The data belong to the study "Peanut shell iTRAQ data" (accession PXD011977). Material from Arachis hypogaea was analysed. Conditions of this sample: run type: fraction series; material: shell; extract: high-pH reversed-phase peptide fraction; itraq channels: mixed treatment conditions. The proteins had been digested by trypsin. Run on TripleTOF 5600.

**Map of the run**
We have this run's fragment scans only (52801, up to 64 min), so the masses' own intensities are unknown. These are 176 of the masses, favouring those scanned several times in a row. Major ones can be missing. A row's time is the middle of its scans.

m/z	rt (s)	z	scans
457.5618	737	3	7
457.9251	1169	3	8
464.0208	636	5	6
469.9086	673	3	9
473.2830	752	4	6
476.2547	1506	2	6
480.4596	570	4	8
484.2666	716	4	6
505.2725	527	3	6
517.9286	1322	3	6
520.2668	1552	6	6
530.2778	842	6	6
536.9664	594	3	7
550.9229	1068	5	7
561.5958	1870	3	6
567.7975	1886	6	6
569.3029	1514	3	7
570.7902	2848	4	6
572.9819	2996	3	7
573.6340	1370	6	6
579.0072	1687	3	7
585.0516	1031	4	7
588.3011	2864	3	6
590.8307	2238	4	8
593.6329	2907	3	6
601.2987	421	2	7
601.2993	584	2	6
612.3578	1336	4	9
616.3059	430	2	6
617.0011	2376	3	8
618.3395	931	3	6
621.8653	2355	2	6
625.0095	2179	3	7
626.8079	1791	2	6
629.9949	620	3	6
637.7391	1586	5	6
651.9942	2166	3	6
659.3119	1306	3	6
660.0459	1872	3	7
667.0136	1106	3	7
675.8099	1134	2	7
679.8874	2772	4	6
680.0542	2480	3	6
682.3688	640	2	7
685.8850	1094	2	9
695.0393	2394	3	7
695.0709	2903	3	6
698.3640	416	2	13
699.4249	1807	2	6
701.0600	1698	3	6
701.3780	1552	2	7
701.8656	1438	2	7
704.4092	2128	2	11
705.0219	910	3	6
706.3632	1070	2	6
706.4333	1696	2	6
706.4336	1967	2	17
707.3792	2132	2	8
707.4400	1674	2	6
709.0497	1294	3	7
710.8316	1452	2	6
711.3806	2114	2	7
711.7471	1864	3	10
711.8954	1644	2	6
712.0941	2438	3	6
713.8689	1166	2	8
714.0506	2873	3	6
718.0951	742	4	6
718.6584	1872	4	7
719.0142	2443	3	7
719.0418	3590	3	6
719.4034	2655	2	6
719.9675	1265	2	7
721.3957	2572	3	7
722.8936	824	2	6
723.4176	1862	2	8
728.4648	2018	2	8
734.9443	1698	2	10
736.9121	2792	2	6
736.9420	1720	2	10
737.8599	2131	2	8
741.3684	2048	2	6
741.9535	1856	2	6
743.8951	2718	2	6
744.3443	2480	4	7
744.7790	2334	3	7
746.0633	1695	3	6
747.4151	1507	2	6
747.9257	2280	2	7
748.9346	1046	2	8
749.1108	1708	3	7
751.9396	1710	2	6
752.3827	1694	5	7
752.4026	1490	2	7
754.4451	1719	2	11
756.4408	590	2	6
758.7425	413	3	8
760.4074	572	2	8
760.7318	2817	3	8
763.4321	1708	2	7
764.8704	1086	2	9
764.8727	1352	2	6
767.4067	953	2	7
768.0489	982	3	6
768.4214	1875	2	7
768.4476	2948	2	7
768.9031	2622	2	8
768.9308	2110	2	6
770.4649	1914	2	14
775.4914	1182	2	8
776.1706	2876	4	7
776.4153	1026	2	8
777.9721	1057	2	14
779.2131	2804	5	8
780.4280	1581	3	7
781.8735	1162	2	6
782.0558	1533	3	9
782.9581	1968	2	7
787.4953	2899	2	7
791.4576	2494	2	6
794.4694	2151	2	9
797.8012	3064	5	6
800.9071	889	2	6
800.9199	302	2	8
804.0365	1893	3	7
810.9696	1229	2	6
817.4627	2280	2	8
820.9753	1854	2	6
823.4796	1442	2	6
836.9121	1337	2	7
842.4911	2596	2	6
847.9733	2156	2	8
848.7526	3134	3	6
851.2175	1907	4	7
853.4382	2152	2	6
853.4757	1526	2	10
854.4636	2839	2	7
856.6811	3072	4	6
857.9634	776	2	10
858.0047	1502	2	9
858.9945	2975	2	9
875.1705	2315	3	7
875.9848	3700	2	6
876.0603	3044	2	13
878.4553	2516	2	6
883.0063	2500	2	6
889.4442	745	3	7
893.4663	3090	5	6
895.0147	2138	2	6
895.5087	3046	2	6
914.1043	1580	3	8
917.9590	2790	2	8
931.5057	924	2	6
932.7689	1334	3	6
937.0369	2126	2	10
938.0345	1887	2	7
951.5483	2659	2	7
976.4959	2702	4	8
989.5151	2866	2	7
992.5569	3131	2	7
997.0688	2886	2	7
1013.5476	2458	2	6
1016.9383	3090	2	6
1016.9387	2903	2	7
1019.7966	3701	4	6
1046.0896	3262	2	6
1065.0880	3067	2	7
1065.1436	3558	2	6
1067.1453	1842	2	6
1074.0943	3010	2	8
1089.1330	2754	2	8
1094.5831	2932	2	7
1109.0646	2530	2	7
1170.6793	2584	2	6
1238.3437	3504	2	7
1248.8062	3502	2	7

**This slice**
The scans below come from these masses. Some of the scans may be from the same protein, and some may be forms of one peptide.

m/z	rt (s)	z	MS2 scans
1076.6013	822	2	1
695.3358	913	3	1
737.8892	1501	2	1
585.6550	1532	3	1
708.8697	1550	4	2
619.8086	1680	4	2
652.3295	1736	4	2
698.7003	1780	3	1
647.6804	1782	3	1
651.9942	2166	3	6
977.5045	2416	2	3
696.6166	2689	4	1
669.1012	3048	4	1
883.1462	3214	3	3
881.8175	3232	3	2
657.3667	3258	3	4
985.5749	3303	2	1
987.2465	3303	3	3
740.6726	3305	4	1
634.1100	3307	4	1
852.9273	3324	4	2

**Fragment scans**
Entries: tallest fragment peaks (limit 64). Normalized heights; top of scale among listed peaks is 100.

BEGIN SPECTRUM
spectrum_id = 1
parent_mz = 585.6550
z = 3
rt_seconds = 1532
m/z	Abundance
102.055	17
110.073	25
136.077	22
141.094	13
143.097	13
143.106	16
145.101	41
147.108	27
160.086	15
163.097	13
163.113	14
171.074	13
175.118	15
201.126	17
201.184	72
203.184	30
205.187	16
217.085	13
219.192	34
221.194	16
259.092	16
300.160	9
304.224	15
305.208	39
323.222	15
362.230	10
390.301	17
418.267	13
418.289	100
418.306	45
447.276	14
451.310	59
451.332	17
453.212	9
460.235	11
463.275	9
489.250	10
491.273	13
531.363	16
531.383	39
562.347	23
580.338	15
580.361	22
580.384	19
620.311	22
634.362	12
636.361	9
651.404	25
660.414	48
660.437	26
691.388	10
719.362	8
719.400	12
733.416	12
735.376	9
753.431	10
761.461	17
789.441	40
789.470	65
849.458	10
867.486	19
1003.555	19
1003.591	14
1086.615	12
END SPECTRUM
Labelled peaks: 451.310 [y1+ +K(itraq8)]; 580.361 [y2+ +E]; 651.404 [y3+ +A]; 867.486 [y5+ +DT]; 418.289 [b1+ +(itraq8)-I]; 531.383 [b2+ +L]; 660.414 [b3+ +E]; 789.470 [b4+ +E]; 1003.555 [b6+ +VD]; 562.347 [y2-H2O+]; 634.362 [y3-NH3+]; 849.458 [y5-H2O+]; 1086.615 [b7-H2O+]; 390.301 [a1+]; 102.055 [imm. E]
Interpretation: (itraq8)-ILEEVDTAEK(itraq8)
Certainty: very strong, 99%
From: Uncharacterized protein (Ahy_B08g093555, A0A444Y6I6)

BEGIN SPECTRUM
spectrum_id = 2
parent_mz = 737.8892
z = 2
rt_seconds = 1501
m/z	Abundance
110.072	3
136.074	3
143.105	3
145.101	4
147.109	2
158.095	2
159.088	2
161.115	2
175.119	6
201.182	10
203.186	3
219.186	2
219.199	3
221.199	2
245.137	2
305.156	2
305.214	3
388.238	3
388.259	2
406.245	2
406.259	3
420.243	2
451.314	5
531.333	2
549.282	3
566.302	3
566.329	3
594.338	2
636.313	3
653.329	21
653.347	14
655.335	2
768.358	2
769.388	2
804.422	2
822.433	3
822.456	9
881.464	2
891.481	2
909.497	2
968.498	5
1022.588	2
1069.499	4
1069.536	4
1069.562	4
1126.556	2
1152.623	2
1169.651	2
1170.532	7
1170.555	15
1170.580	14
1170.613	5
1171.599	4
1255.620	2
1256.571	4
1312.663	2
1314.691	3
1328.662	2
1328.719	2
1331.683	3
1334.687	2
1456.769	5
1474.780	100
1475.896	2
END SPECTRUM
Labelled peaks: 175.119 [y1+ +R]; 566.302 [y4+ +PFF]; 653.347 [y5+ +S]; 768.358 [y6+ +D]; 881.464 [y7+ +I]; 968.498 [y8+ +S]; 1069.536 [y9+ +T]; 406.259 [b1+ +(itraq8)-T]; 594.338 [b3+ +TS]; 822.456 [b5+ +ID]; 909.497 [b6+ +S]; 158.095 [y1-NH3+]; 305.156 [y2-NH3+]; 549.282 [y4-NH3+]; 636.313 [y5-NH3+]; 891.481 [b6-H2O+]; 305.214 [intact tag]
Interpretation: (itraq8)-TTSIDSPFFR
Certainty: very strong, 99%
From: Uncharacterized protein (Ahy_A01g001768, A0A445EPD7)

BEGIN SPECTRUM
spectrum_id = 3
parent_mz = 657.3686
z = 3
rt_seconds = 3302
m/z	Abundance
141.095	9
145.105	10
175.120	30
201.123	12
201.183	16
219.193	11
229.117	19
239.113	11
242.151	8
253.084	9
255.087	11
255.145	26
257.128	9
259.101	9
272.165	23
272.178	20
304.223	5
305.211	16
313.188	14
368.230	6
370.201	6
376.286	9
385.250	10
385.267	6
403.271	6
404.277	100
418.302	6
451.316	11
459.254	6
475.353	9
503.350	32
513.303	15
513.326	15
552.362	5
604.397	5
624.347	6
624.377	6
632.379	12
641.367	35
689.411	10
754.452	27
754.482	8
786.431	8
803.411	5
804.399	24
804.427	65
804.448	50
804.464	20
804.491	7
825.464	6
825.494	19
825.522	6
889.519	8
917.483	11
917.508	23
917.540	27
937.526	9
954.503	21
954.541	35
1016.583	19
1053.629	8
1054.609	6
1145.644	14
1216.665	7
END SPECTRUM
Labelled peaks: 175.120 [y1+ +R]; 385.250 [y3+ +LP]; 641.367 [y5+ +QQ]; 754.452 [y6+ +L]; 825.494 [y7+ +A]; 954.541 [y8+ +E]; 404.277 [b1+ +(itraq8)-V]; 503.350 [b2+ +V]; 689.411 [b4+ +EG]; 804.448 [b5+ +D]; 917.540 [b6+ +I]; 1016.583 [b7+ +V]; 1145.644 [b8+ +E]; 1216.665 [b9+ +A]; 255.145 [y2-NH3+]; 368.230 [y3-NH3+]; 624.347 [y5-NH3+]; 937.526 [y8-NH3+]; 786.431 [b5-H2O+]; 376.286 [a1+]; 475.353 [a2+]; 604.397 [a3+]; 201.123 [internal-VE-CO]; 229.117 [internal-VE]; 242.151 [internal-LQ]; 313.188 [internal-ALQ]; 305.211 [intact tag]
Interpretation: (itraq8)-VVEGDIVEALQQLPR
Certainty: very strong, 99%
From: ATP-dependent DNA helicase 2 subunit KU80 (Ahy_A02g006247, A0A445E9Q4)

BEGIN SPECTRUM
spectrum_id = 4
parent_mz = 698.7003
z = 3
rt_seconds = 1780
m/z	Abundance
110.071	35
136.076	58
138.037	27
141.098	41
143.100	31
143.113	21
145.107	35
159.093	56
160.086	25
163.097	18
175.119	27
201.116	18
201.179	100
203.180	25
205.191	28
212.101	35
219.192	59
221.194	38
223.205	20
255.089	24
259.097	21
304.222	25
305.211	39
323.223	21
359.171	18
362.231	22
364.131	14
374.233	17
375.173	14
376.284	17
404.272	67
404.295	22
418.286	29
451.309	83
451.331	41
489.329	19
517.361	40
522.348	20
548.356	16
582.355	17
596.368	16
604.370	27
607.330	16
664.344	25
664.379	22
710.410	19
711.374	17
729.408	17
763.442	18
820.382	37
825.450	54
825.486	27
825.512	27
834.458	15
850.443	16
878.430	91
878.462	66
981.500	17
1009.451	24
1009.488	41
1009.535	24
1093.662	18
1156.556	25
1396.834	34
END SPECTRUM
Labelled peaks: 825.486 [y4+]; 362.231 [b1+ +(itraq8)-G]; 607.330 [b4+ +SGT]; 664.344 [b5+ +G]; 878.462 [b7+ +VD]; 1009.488 [b8+ +M]; 1156.556 [b9+ +F]; 596.368 [y2-H2O+]; 710.410 [y3-H2O+]; 981.500 [a8+]; 136.076 [imm. Y]; 305.211 [intact tag]
Interpretation: (itraq8)-GSGTGVDMFLPNYK(itraq8)
Certainty: strong, 90%
From: non-specific serine/threonine protein kinase (Ahy_A10g047601, A0A445B2Z7)

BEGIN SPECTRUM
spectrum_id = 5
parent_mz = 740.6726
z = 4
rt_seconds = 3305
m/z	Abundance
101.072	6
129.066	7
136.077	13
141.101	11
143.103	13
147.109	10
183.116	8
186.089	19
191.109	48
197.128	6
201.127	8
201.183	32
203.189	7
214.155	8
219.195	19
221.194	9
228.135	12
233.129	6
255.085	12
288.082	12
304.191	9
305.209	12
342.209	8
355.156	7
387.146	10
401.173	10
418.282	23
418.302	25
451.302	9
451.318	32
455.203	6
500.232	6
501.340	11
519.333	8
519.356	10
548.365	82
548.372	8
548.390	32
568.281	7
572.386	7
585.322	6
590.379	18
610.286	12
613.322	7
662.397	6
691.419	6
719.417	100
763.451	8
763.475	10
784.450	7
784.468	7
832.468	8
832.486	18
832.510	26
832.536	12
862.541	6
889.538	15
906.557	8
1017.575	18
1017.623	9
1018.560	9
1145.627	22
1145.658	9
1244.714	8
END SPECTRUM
Labelled peaks: 451.318 [y1+ +K(itraq8)]; 548.372 [y2+ +P]; 763.451 [y4+ +TN]; 862.541 [y5+ +V]; 418.302 [b1+ +(itraq8)-L]; 590.379 [b3+ +TA]; 719.417 [b4+ +E]; 832.510 [b5+ +I]; 889.538 [b6+ +G]; 1017.575 [b7+ +Q]; 1145.658 [b8+ +Q]; 1244.714 [b9+ +V]; 501.340 [b2-H2O+]; 288.082 [internal-GDD]; 101.072 [imm. Q]
Interpretation: (itraq8)-LTAEIGQQVQIVGDDLLVTNPK(itraq8)
Certainty: very strong, 99%
From: phosphopyruvate hydratase (Ahy_B05g074162, A0A444YY24)

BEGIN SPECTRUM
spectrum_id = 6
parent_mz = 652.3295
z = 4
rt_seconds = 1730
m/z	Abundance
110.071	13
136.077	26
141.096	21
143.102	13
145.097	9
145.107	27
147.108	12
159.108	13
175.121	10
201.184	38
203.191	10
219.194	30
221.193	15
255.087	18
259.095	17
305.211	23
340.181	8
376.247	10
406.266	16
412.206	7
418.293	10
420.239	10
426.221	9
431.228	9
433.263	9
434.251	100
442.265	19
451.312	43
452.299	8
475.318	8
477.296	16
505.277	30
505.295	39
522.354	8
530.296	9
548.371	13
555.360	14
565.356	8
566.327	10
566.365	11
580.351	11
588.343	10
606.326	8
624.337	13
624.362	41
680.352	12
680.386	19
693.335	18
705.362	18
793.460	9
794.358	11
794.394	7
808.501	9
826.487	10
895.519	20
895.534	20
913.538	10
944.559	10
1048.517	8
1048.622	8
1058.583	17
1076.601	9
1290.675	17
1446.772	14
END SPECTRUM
Labelled peaks: 451.312 [y1+ +K(itraq8)]; 680.386 [y3+ +ND]; 793.460 [y4+ +L]; 442.265 [b1+ +(itraq8)-H]; 555.360 [b2+ +L]; 913.538 [b6+]; 1076.601 [b7+ +Y]; 588.343 [b8++ +V]; 1290.675 [b9+ +D]; 808.501 [b5-H2O+]; 895.534 [b6-H2O+]; 1058.583 [b7-H2O+]; 680.352 [b10-H2O++]; 1446.772 [b11-H2O+]; 110.071 [imm. H]; 136.077 [imm. Y]; 305.211 [intact tag]
Interpretation: (itraq8)-HLVTASYVDSSMSMLNDK(itraq8)
Certainty: very strong, 99%
From: Uncharacterized protein (Ahy_A01g001768, A0A445EPD7)

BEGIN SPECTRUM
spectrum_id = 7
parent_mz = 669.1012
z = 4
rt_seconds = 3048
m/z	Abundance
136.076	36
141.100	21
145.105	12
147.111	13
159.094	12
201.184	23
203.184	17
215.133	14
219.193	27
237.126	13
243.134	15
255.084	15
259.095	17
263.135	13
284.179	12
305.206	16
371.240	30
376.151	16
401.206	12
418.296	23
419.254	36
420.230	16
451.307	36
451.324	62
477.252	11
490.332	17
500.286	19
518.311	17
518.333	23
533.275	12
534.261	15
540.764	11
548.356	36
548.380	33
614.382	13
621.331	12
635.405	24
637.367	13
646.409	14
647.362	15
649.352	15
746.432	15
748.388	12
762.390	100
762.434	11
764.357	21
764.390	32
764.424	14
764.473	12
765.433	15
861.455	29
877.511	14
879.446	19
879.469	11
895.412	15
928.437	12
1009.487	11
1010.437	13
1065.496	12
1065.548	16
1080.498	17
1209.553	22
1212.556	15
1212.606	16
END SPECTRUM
Labelled peaks: 451.324 [y1+ +K(itraq8)]; 548.380 [y2+ +P]; 635.405 [y3+ +S]; 419.254 [b1+ +(itraq8)-N]; 518.333 [b2+ +V]; 649.352 [b3+ +M]; 764.390 [b4+ +D]; 1009.487 [b6+ +MN]; 1080.498 [b7+ +A]; 1209.553 [b8+ +E]; 746.432 [y4-H2O+]; 490.332 [a2+]; 401.206 [internal-ALES]
Interpretation: (itraq8)-NVMDMNAELGGFAAALESPK(itraq8)
Certainty: very strong, 99%
From: Methyltransferase (Ahy_B01g053374, A0A445ARP6)

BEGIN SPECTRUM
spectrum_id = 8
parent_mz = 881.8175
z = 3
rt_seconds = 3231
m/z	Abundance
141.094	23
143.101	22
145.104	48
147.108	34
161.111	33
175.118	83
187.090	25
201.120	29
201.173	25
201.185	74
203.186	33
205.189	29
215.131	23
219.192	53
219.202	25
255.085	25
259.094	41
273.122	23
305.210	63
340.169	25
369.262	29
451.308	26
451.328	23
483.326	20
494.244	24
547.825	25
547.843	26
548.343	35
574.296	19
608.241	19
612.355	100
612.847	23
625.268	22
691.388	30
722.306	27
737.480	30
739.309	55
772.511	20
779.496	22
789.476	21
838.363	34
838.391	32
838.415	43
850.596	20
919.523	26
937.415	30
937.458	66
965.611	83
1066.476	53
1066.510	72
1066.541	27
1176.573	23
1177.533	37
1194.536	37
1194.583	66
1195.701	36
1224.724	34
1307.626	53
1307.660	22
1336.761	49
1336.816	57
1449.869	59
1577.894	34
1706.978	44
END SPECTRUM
Labelled peaks: 175.118 [y1+ +R]; 494.244 [y4+ +GFD]; 625.268 [y5+ +M]; 739.309 [y6+ +N]; 838.391 [y7+ +V]; 937.458 [y8+ +V]; 1066.510 [y9+ +E]; 1194.536 [y10+ +Q]; 1307.626 [y11+ +L]; 369.262 [b1++ +(itraq8)-K(itraq8)]; 850.596 [b2+ +I]; 965.611 [b3+ +D]; 547.843 [b4++ +E]; 612.355 [b5++ +E]; 1336.816 [b6+ +L]; 1449.869 [b7+ +L]; 789.476 [b8++ +Q]; 1706.978 [b9+ +E]; 273.122 [y2-NH3+]; 608.241 [y5-NH3+]; 722.306 [y6-NH3+]; 1177.533 [y10-NH3+]; 259.094 [internal-EE]; 305.210 [intact tag]; 548.343 [b4++ isotope]
Interpretation: (itraq8)-K(itraq8)IDEELLQEVVNMGFDR
Certainty: strong, 90%
Next best: (itraq8)-K(itraq8)IDEEILQEVVNMGFDR (very weak, 10%)
From: non-specific serine/threonine protein kinase (Ahy_A10g047601, A0A445B2Z7)

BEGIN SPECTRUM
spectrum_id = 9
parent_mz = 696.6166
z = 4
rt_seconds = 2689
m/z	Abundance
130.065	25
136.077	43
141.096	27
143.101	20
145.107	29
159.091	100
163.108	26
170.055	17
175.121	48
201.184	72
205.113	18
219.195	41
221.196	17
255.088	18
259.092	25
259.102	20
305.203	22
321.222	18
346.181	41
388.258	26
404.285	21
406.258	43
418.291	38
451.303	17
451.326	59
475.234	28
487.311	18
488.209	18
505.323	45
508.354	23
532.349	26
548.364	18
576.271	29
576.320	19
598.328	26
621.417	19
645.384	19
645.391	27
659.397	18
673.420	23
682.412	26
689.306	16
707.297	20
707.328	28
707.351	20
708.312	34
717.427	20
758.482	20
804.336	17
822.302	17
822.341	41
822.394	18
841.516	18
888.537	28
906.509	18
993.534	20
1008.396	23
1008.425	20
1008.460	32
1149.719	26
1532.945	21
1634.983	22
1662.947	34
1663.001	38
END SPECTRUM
Labelled peaks: 175.121 [y1+ +R]; 346.181 [y3+ +GN]; 475.234 [y4+ +E]; 576.271 [y5+ +T]; 707.328 [y6+ +M]; 822.341 [y7+ +D]; 1008.425 [y8+ +W]; 406.258 [b1+ +(itraq8)-T]; 505.323 [b2+ +V]; 1149.719 [b5+ +PDK(itraq8)]; 682.412 [b7++ +LT]; 1663.001 [b10+ +LGE]; 888.537 [b11++ +I]; 689.306 [y6-H2O+]; 804.336 [y7-H2O+]; 487.311 [b2-H2O+]; 673.420 [b7-H2O++]; 758.482 [b9-H2O++]; 645.391 [internal-PDK(itraq8)]; 159.091 [imm. W]
Interpretation: (itraq8)-TVPDK(itraq8)LTLGEIWDMTEGNR
Certainty: very strong, 99%
From: Peroxygenase (Ahy_B09g098228, A0A444XQT1)

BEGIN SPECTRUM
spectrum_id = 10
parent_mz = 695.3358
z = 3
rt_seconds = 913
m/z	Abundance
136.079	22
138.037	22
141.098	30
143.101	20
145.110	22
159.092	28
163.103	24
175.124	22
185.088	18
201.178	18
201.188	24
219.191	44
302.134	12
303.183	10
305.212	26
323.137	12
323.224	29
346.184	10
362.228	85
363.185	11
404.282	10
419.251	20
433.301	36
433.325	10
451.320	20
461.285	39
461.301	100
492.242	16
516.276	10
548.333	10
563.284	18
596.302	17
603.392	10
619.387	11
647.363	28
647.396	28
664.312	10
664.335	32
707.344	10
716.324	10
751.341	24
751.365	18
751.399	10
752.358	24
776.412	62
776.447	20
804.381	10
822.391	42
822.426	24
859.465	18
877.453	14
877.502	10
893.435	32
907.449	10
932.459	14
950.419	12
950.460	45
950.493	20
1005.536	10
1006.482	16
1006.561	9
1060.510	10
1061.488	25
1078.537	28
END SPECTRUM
Labelled peaks: 492.242 [y4+]; 563.284 [y5+ +A]; 664.335 [y6+ +T]; 751.365 [y7+ +S]; 822.391 [y8+ +A]; 893.435 [y9+ +A]; 950.460 [y10+ +G]; 362.228 [b1+ +(itraq8)-G]; 461.301 [b2+ +V]; 776.412 [b4+ +WE]; 804.381 [y8-H2O+]; 932.459 [y10-H2O+]; 1060.510 [y11-H2O+]; 1061.488 [y11-NH3+]; 859.465 [b5-H2O+]; 433.301 [a2+]; 619.387 [a3+]; 302.134 [internal-TAE]; 159.092 [imm. W]; 305.212 [intact tag]
Interpretation: (itraq8)-GVWETEQGAASTAETSR
Certainty: very strong, 99%
From: UBX domain-containing protein (Ahy_B01g051441, A0A445ALV1)

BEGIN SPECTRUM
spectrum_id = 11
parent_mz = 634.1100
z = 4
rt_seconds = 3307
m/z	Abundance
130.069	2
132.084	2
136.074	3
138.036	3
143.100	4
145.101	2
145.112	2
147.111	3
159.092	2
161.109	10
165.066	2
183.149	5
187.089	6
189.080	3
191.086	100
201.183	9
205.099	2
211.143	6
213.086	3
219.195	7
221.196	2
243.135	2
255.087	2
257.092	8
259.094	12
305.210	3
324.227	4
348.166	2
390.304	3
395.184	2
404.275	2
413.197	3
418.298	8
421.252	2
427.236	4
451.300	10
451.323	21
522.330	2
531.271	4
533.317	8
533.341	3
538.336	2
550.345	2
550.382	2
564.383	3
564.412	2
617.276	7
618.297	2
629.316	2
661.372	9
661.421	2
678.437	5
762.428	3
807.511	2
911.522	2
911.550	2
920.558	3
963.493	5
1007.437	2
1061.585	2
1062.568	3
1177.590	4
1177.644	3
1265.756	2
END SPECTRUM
Labelled peaks: 451.323 [y1+ +K(itraq8)]; 564.412 [y2+ +I]; 678.437 [y3+ +N]; 920.558 [y5+ +LE]; 418.298 [b1+ +(itraq8)-L]; 533.317 [b2+ +D]; 661.372 [b3+ +Q]; 762.428 [b4+ +T]; 963.493 [b6+ +SN]; 1062.568 [b7+ +V]; 1177.590 [b8+ +D]; 661.421 [y3-NH3+]; 390.304 [a1+]; 324.227 [internal-PLI]; 305.210 [intact tag]
Interpretation: (itraq8)-LDQTSNVDPLILLENIK(itraq8)
Certainty: very strong, 99%
From: 4-(cytidine 5'-diphospho)-2-C-methyl-D-erythritol kinase (Ahy_A07g034315, A0A445CBS5)

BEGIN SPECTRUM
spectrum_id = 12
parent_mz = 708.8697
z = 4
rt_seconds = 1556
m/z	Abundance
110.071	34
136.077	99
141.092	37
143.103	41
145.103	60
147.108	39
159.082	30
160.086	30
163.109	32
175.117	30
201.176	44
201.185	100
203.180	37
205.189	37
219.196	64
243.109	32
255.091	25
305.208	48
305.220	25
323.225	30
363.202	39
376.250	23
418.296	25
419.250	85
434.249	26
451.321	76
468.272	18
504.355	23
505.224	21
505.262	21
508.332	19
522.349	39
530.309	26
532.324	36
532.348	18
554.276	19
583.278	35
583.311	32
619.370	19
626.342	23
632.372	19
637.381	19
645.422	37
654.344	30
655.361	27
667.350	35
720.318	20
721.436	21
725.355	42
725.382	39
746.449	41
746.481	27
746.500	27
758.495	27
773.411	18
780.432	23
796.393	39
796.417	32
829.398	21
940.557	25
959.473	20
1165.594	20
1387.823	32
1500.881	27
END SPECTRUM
Labelled peaks: 451.321 [y1+ +K(itraq8)]; 1387.823 [y10+]; 1500.881 [y11+ +I]; 468.272 [b1+ +(itraq8)-Y]; 583.311 [b2+ +D]; 654.344 [b3+ +A]; 725.382 [b4+ +A]; 796.417 [b5+ +A]; 959.473 [b6+ +Y]; 626.342 [a3+]; 136.077 [imm. Y]
Interpretation: (itraq8)-YDAAAYNQMILNARPN(deam)GVNK(itraq8)
Certainty: very weak, 20%
Next best: (itraq8)-YDAAAYNQMILNARPNGVNK(itraq8) at M+1 (very weak, 20%); (itraq8)-YDAAAYN(deam)QMILNARPNGVNK(itraq8) (very weak, 20%); (itraq8)-YDAAAYNQMILNARPNGVN(deam)K(itraq8) (very weak, 10%)
From: Beta-amylase (Ahy_A03g015471, A0A445E0P5), if the peptide is right

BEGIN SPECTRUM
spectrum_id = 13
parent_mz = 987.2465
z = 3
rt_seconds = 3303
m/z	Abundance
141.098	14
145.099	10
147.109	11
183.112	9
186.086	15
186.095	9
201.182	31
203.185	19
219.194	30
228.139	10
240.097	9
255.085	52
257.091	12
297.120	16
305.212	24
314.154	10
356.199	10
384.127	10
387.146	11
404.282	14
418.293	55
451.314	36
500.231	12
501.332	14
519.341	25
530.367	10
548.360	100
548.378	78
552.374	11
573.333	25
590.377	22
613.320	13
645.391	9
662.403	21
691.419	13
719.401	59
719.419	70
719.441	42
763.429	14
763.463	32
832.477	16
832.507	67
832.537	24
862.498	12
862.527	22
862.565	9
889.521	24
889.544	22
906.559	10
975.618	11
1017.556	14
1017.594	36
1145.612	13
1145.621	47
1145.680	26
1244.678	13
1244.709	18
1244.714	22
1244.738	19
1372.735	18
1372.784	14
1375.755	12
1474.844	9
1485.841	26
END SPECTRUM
Same neutral mass as scan 5, at another charge and at about the same time. Shared peaks include that scan's b5+, b6+, b7+, b9+, y1+, y2+, y4+ and y5+.
Labelled peaks: 451.314 [y1+ +K(itraq8)]; 548.378 [y2+ +P]; 662.403 [y3+ +N]; 763.463 [y4+ +T]; 862.527 [y5+ +V]; 975.618 [y6+ +L]; 1375.755 [y10+]; 1474.844 [y11+ +V]; 418.293 [b1+ +(itraq8)-L]; 519.341 [b2+ +T]; 590.377 [b3+ +A]; 719.419 [b4+ +E]; 832.507 [b5+ +I]; 889.521 [b6+ +G]; 1017.594 [b7+ +Q]; 1244.714 [b9+ +QV]; 1372.784 [b10+ +Q]; 1485.841 [b11+ +I]; 645.391 [y3-NH3+]; 501.332 [b2-H2O+]; 186.086 [internal-GQ]; 387.146 [internal-VGDD]; 305.212 [intact tag]
Interpretation: (itraq8)-LTAEIGQQVQIVGDDLLVTNPK(itraq8)
Certainty: very strong, 99%
From: phosphopyruvate hydratase (Ahy_B05g074162, A0A444YY24)

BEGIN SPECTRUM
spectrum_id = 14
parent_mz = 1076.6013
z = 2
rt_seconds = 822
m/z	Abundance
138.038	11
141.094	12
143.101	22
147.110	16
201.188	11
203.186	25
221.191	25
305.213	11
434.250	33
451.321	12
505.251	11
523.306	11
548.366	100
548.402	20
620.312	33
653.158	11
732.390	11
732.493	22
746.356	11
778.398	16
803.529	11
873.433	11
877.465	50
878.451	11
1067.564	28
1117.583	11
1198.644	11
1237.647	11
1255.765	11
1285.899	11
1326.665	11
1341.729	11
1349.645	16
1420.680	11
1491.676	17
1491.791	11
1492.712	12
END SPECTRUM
Labelled peaks: 451.321 [y1+ +K(itraq8)]; 548.366 [y2+ +P]; 732.493 [y4+ +AL]; 803.529 [y5+ +A]; 434.250 [b1+ +(itraq8)-E]; 620.312 [b3+ +AD]; 778.398 [b5+ +SA]; 877.465 [b6+ +V]; 1349.645 [b10+]; 1420.680 [b11+ +A]; 1067.564 [precursor-H2O++]; 305.213 [intact tag]
Interpretation: (itraq8)-EADSAVSQQEAALPK(itraq8)
Certainty: very strong, 99%
From: UBX domain-containing protein (Ahy_B01g051441, A0A445ALV1)

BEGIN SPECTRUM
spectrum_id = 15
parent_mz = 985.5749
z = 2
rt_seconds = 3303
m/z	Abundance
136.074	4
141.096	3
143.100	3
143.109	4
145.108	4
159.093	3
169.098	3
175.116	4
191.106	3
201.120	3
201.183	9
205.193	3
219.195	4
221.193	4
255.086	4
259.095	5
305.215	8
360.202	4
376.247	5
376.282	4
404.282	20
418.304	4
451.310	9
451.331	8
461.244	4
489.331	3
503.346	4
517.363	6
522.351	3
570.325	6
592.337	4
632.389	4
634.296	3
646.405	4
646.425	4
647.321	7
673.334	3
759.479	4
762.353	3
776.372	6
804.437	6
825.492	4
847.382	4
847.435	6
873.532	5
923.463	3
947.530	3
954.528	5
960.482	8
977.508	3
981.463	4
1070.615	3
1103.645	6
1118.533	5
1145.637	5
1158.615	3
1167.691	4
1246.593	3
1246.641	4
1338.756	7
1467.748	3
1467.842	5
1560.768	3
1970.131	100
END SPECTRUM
The same neutral mass as scan 3, in a different charge state and at about the same time. Shared peaks include that scan's b1+, b2+, b5+, b8+, y1+, y7+ and y8+.
Labelled peaks: 175.116 [y1+ +R]; 825.492 [y7+]; 954.528 [y8+ +E]; 1338.756 [y12+]; 404.282 [b1+ +(itraq8)-V]; 503.346 [b2+ +V]; 632.389 [b3+ +E]; 804.437 [b5+ +GD]; 1145.637 [b8+ +IVE]; 376.282 [a1+]
Interpretation: (itraq8)-VVEGDIVEALQQLPR
Certainty: strong, 85%
From: ATP-dependent DNA helicase 2 subunit KU80 (Ahy_A02g006247, A0A445E9Q4)

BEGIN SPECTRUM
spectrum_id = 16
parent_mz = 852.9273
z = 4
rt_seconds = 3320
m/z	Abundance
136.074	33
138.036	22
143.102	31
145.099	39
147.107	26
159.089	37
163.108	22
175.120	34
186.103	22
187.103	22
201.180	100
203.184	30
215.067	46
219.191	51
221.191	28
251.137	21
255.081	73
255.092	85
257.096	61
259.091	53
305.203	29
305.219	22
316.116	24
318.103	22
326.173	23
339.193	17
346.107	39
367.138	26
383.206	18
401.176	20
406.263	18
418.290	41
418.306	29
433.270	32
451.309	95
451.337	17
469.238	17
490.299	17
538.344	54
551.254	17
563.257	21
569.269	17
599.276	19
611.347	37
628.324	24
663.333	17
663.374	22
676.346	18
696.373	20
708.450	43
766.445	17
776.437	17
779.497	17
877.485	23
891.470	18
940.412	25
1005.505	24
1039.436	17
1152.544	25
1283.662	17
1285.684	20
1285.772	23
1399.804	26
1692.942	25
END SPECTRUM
Labelled peaks: 451.309 [y1+ +K(itraq8)]; 611.347 [y2+ +C(cam)]; 433.270 [b1+ +(itraq8)-Q]; 663.374 [b3+ +TE]; 776.437 [b4+ +I]; 891.470 [b5+ +D]; 1005.505 [b6+ +N]; 1152.544 [y6-NH3+]; 159.089 [imm. W]
Interpretation: (itraq8)-QTEIDNFMVQQLDGTVNEWGWC(cam)K(itraq8) at M+2
Certainty: weak, 60%
Next best: (itraq8)-QTEIDNFMVQQLDGTVN(deam)EWGWC(cam)K(itraq8) at M+1 (very weak, 15%)
From: phosphopyruvate hydratase (Ahy_B05g074162, A0A444YY24), if the peptide is right

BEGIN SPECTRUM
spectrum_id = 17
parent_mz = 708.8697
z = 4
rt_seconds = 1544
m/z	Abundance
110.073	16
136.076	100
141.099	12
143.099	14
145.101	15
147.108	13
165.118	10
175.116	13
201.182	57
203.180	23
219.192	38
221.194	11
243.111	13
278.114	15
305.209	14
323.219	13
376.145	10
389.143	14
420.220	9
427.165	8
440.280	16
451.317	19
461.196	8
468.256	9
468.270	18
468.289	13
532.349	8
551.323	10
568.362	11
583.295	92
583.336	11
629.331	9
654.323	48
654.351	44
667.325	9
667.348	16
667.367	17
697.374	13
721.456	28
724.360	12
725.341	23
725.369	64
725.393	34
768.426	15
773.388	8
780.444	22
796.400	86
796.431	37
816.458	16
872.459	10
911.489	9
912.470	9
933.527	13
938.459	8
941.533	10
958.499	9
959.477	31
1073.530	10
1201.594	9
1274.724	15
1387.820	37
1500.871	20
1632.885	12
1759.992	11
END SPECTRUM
Labelled peaks: 451.317 [y1+ +K(itraq8)]; 721.456 [y4+ +GVN]; 933.527 [y6+ +PN(deam)]; 1274.724 [y9+ +NAR]; 1387.820 [y10+ +L]; 1500.871 [y11+ +I]; 816.458 [y12++ +M]; 1759.992 [y13+ +Q]; 468.270 [b1+ +(itraq8)-Y]; 583.295 [b2+ +D]; 654.351 [b3+ +A]; 725.369 [b4+ +A]; 796.400 [b5+ +A]; 959.477 [b6+ +Y]; 1073.530 [b7+ +N]; 1201.594 [b8+ +Q]; 440.280 [a1+]; 243.111 [internal-NQ]; 278.114 [internal-YN]; 136.076 [imm. Y]
Interpretation: (itraq8)-YDAAAYNQMILNARPN(deam)GVNK(itraq8)
Certainty: strong, 95%
From: Beta-amylase (Ahy_A03g015471, A0A445E0P5)

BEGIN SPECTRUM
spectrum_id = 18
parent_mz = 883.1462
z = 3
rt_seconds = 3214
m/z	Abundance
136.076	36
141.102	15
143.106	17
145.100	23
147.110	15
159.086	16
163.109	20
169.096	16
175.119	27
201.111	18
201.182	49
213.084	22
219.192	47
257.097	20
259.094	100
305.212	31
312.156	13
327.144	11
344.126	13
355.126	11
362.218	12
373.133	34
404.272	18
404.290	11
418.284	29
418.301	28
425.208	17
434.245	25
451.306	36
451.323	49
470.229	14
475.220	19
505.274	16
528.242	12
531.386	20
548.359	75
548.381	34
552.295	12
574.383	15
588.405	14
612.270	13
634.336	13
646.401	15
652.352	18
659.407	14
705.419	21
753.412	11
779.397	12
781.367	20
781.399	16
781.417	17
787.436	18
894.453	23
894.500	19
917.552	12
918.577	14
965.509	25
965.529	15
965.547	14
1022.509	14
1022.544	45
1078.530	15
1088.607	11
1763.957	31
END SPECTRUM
Labelled peaks: 451.323 [y1+ +K(itraq8)]; 548.381 [y2+ +P]; 652.352 [b3+ +(itraq8)-EAF]; 781.399 [b4+ +E]; 894.500 [b5+ +L]; 965.529 [b6+ +A]; 1022.544 [b7+ +G]; 659.407 [y3-NH3+]; 753.412 [a4+]; 305.212 [intact tag]
Interpretation: (itraq8)-EAFELAGINADFFELQPK(itraq8)
Certainty: strong, 90%
From: Phenylalanine ammonia-lyase (Ahy_B06g082356, A0A444YN95)

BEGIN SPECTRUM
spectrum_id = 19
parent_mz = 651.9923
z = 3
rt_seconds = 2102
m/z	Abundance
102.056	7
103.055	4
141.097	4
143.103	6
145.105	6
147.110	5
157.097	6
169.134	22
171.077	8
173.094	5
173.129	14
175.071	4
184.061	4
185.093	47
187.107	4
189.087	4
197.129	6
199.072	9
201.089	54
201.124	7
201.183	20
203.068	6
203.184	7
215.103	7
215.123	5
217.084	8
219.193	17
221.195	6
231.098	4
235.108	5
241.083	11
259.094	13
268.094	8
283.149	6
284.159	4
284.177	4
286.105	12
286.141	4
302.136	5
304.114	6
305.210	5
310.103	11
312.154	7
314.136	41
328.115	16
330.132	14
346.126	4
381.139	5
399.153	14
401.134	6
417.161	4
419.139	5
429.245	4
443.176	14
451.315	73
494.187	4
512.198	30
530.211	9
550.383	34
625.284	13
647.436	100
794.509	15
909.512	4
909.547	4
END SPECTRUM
Labelled peaks: 451.315 [y1+ +K(itraq8)]; 550.383 [y2+ +V]; 647.436 [y3+ +P]; 794.509 [y4+ +F]; 909.547 [y5+ +D]; 185.093 [b2+ +(ac)-AA]; 314.136 [b3+ +E]; 443.176 [b4+ +E]; 530.211 [b5+ +S]; 512.198 [b5-H2O+]; 625.284 [b6-H2O+]; 157.097 [a2+]; 286.141 [a3+]; 169.134 [internal-PV-CO]; 171.077 [internal-ST-H2O]; 173.094 [internal-AE-CO]; 173.129 [internal-SI-CO]; 175.071 [internal-DS-CO]; 187.107 [internal-VD-CO]; 189.087 [internal-ST]; 197.129 [internal-PV]; 199.072 [internal-ES-H2O]; 201.089 [internal-AE]; 201.124 [internal-SI]; 203.068 [internal-DS]; 215.103 [internal-VD]; 217.084 [internal-ES]; 231.098 [internal-EE-CO]; 241.083 [internal-EE-H2O]; 259.094 [internal-EE]; 286.105 [internal-DST-H2O]; 302.136 [internal-VDS]; 304.114 [internal-DST]; 328.115 [internal-EES-H2O]; 330.132 [internal-AEE]; 346.126 [internal-EES]; 417.161 [internal-AEES]; 419.139 [internal-DSTD]; 102.056 [imm. E]
Interpretation: (ac)-AAEESIVDSTDFPVK(itraq8)
Certainty: very strong, 99%
From: spermidine synthase (Ahy_A05g025310, A0A445D8G8)

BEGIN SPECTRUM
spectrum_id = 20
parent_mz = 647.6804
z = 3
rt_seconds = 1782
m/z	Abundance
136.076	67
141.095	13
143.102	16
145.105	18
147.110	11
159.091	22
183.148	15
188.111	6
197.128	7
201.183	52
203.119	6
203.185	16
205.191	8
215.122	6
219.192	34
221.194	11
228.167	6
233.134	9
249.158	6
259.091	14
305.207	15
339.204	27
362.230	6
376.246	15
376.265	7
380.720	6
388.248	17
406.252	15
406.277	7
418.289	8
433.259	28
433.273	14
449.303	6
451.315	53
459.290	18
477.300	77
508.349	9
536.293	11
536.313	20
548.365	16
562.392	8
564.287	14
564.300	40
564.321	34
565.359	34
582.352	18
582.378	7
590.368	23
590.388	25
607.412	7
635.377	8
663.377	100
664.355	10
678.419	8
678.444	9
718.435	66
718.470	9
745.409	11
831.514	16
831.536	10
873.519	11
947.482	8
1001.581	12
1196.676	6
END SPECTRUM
Labelled peaks: 451.315 [y1+ +K(itraq8)]; 582.352 [y2+ +M]; 745.409 [y3+ +Y]; 947.482 [y5+ +SD]; 406.252 [b1+ +(itraq8)-T]; 477.300 [b2+ +A]; 590.388 [b3+ +I]; 718.435 [b4+ +Q]; 831.514 [b5+ +I]; 459.290 [b2-H2O+]; 449.303 [a2+]; 562.392 [a3+]; 136.076 [imm. Y]
Interpretation: (itraq8)-TAIQIYSDYMK(itraq8)
Certainty: very strong, 99%
From: Beta-amylase (Ahy_A03g015471, A0A445E0P5)

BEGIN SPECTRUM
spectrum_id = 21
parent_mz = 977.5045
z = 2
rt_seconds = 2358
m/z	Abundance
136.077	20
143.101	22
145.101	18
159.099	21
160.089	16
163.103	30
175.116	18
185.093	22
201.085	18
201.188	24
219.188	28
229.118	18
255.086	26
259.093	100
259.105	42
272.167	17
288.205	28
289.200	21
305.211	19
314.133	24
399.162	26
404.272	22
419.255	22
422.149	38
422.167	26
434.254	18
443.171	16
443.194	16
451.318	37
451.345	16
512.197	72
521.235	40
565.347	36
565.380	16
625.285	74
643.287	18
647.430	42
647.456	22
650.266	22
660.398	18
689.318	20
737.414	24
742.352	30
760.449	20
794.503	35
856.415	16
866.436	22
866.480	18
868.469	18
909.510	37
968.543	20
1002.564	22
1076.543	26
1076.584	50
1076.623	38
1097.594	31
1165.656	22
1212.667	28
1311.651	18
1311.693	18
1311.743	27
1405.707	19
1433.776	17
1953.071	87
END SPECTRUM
The same neutral mass as scan 19, in a different charge state, but 4 min later. The peaks in common include scan 19's b2+, b3+, b4+, y1+, y3+ and y4+.
Labelled peaks: 451.318 [y1+ +K(itraq8)]; 647.430 [y3+ +PV]; 794.503 [y4+ +F]; 909.510 [y5+ +D]; 1097.594 [y7+ +ST]; 1311.693 [y9+ +VD]; 185.093 [b2+ +(ac)-AA]; 314.133 [b3+ +E]; 443.171 [b4+ +E]; 643.287 [b6+ +SI]; 742.352 [b7+ +V]; 512.197 [b5-H2O+]; 625.285 [b6-H2O+]; 305.211 [intact tag]
Interpretation: (ac)-AAEESIVDSTDFPVK(itraq8)
Certainty: very strong, 99%
From: spermidine synthase (Ahy_A05g025310, A0A445D8G8)

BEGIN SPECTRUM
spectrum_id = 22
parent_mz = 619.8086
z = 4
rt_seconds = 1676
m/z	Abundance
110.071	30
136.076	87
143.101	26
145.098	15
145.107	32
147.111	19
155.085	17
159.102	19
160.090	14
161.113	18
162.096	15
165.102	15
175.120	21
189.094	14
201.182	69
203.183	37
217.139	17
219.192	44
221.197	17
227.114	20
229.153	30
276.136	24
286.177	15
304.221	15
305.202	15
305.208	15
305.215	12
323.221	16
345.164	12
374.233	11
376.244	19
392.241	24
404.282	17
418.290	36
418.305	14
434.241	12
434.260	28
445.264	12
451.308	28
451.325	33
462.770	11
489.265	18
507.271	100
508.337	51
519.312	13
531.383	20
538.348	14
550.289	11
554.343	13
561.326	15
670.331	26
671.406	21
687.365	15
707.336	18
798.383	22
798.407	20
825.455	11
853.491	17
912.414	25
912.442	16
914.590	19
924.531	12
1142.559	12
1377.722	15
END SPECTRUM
Labelled peaks: 451.325 [y1+ +K(itraq8)]; 508.337 [y2+ +G]; 671.406 [y3+ +Y]; 392.241 [b1+ +(itraq8)-S]; 507.271 [b2+ +D]; 670.331 [b3+ +Y]; 798.383 [b4+ +Q]; 912.442 [b5+ +N]; 1142.559 [b7+ +VM]; 489.265 [b2-H2O+]; 136.076 [imm. Y]; 305.215 [intact tag]
Interpretation: (itraq8)-SDYQNVMIFQSSTYGK(itraq8)
Certainty: very strong, 99%
From: spermidine synthase (Ahy_A05g025310, A0A445D8G8)

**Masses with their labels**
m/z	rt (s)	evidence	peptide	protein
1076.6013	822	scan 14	(itraq8)-EADSAVSQQEAALPK(itraq8)	UBX domain-containing protein (A0A445ALV1)
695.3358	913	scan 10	(itraq8)-GVWETEQGAASTAETSR	UBX domain-containing protein (A0A445ALV1)
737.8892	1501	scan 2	(itraq8)-TTSIDSPFFR	Uncharacterized protein (A0A445EPD7)
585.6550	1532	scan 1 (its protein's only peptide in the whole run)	(itraq8)-ILEEVDTAEK(itraq8)	Uncharacterized protein (A0A444Y6I6) (rests on one peptide)
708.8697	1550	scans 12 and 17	(itraq8)-YDAAAYNQMILNARPN(deam)GVNK(itraq8)	Beta-amylase (A0A445E0P5)
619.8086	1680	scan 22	(itraq8)-SDYQNVMIFQSSTYGK(itraq8)	spermidine synthase (A0A445D8G8)
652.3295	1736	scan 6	(itraq8)-HLVTASYVDSSMSMLNDK(itraq8)	Uncharacterized protein (A0A445EPD7)
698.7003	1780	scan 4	(itraq8)-GSGTGVDMFLPNYK(itraq8)	non-specific serine/threonine protein kinase (A0A445B2Z7)
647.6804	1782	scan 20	(itraq8)-TAIQIYSDYMK(itraq8)	Beta-amylase (A0A445E0P5)
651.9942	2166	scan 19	(ac)-AAEESIVDSTDFPVK(itraq8)	spermidine synthase (A0A445D8G8)
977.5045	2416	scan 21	(ac)-AAEESIVDSTDFPVK(itraq8)	spermidine synthase (A0A445D8G8)
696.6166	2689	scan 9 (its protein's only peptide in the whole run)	(itraq8)-TVPDK(itraq8)LTLGEIWDMTEGNR	Peroxygenase (A0A444XQT1) (rests on one peptide)
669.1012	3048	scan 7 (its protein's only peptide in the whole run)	(itraq8)-NVMDMNAELGGFAAALESPK(itraq8)	Methyltransferase (A0A445ARP6) (rests on one peptide)
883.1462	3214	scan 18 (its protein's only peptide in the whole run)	(itraq8)-EAFELAGINADFFELQPK(itraq8)	Phenylalanine ammonia-lyase (A0A444YN95) (rests on one peptide)
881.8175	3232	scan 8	(itraq8)-K(itraq8)IDEELLQEVVNMGFDR	non-specific serine/threonine protein kinase (A0A445B2Z7)
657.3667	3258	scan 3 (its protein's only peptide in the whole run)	(itraq8)-VVEGDIVEALQQLPR	ATP-dependent DNA helicase 2 subunit KU80 (A0A445E9Q4) (rests on one peptide)
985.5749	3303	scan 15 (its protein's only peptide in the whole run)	(itraq8)-VVEGDIVEALQQLPR	ATP-dependent DNA helicase 2 subunit KU80 (A0A445E9Q4) (rests on one peptide)
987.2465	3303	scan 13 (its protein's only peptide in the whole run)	(itraq8)-LTAEIGQQVQIVGDDLLVTNPK(itraq8)	phosphopyruvate hydratase (A0A444YY24) (rests on one peptide)
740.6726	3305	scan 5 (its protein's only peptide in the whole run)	(itraq8)-LTAEIGQQVQIVGDDLLVTNPK(itraq8)	phosphopyruvate hydratase (A0A444YY24) (rests on one peptide)
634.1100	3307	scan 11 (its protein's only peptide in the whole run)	(itraq8)-LDQTSNVDPLILLENIK(itraq8)	4-(cytidine 5'-diphospho)-2-C-methyl-D-erythritol kinase (A0A445CBS5) (rests on one peptide)
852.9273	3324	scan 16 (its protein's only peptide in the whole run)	(itraq8)-QTEIDNFMVQQLDGTVNEWGWC(cam)K(itraq8) at M+2 (uncertain)	phosphopyruvate hydratase (A0A444YY24), if the peptide is right (rests on one peptide)

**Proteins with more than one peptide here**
- Scans 2 and 6: 2 peptides of Uncharacterized protein (Ahy_A01g001768, A0A445EPD7). These scans cover residues 412-421 and 746-763 of its 1136 residues.
- Scans 4 and 8: 2 peptides of non-specific serine/threonine protein kinase (Ahy_A10g047601, A0A445B2Z7). These scans cover residues 8-21 and 255-271 of its 533 residues.
- Scans 10 and 14: 2 peptides of UBX domain-containing protein (Ahy_B01g051441, A0A445ALV1). These scans cover residues 143-159 and 370-384 of its 501 residues.
- Scans 17 and 20: 2 peptides of Beta-amylase (Ahy_A03g015471, A0A445E0P5). These scans cover residues 150-160 and 387-406 of its 496 residues. Scan 12 may belong here too.
- Scans 19, 21 and 22: 2 peptides of spermidine synthase (Ahy_A05g025310, A0A445D8G8). These scans cover residues 2-16 and 75-90 of its 355 residues.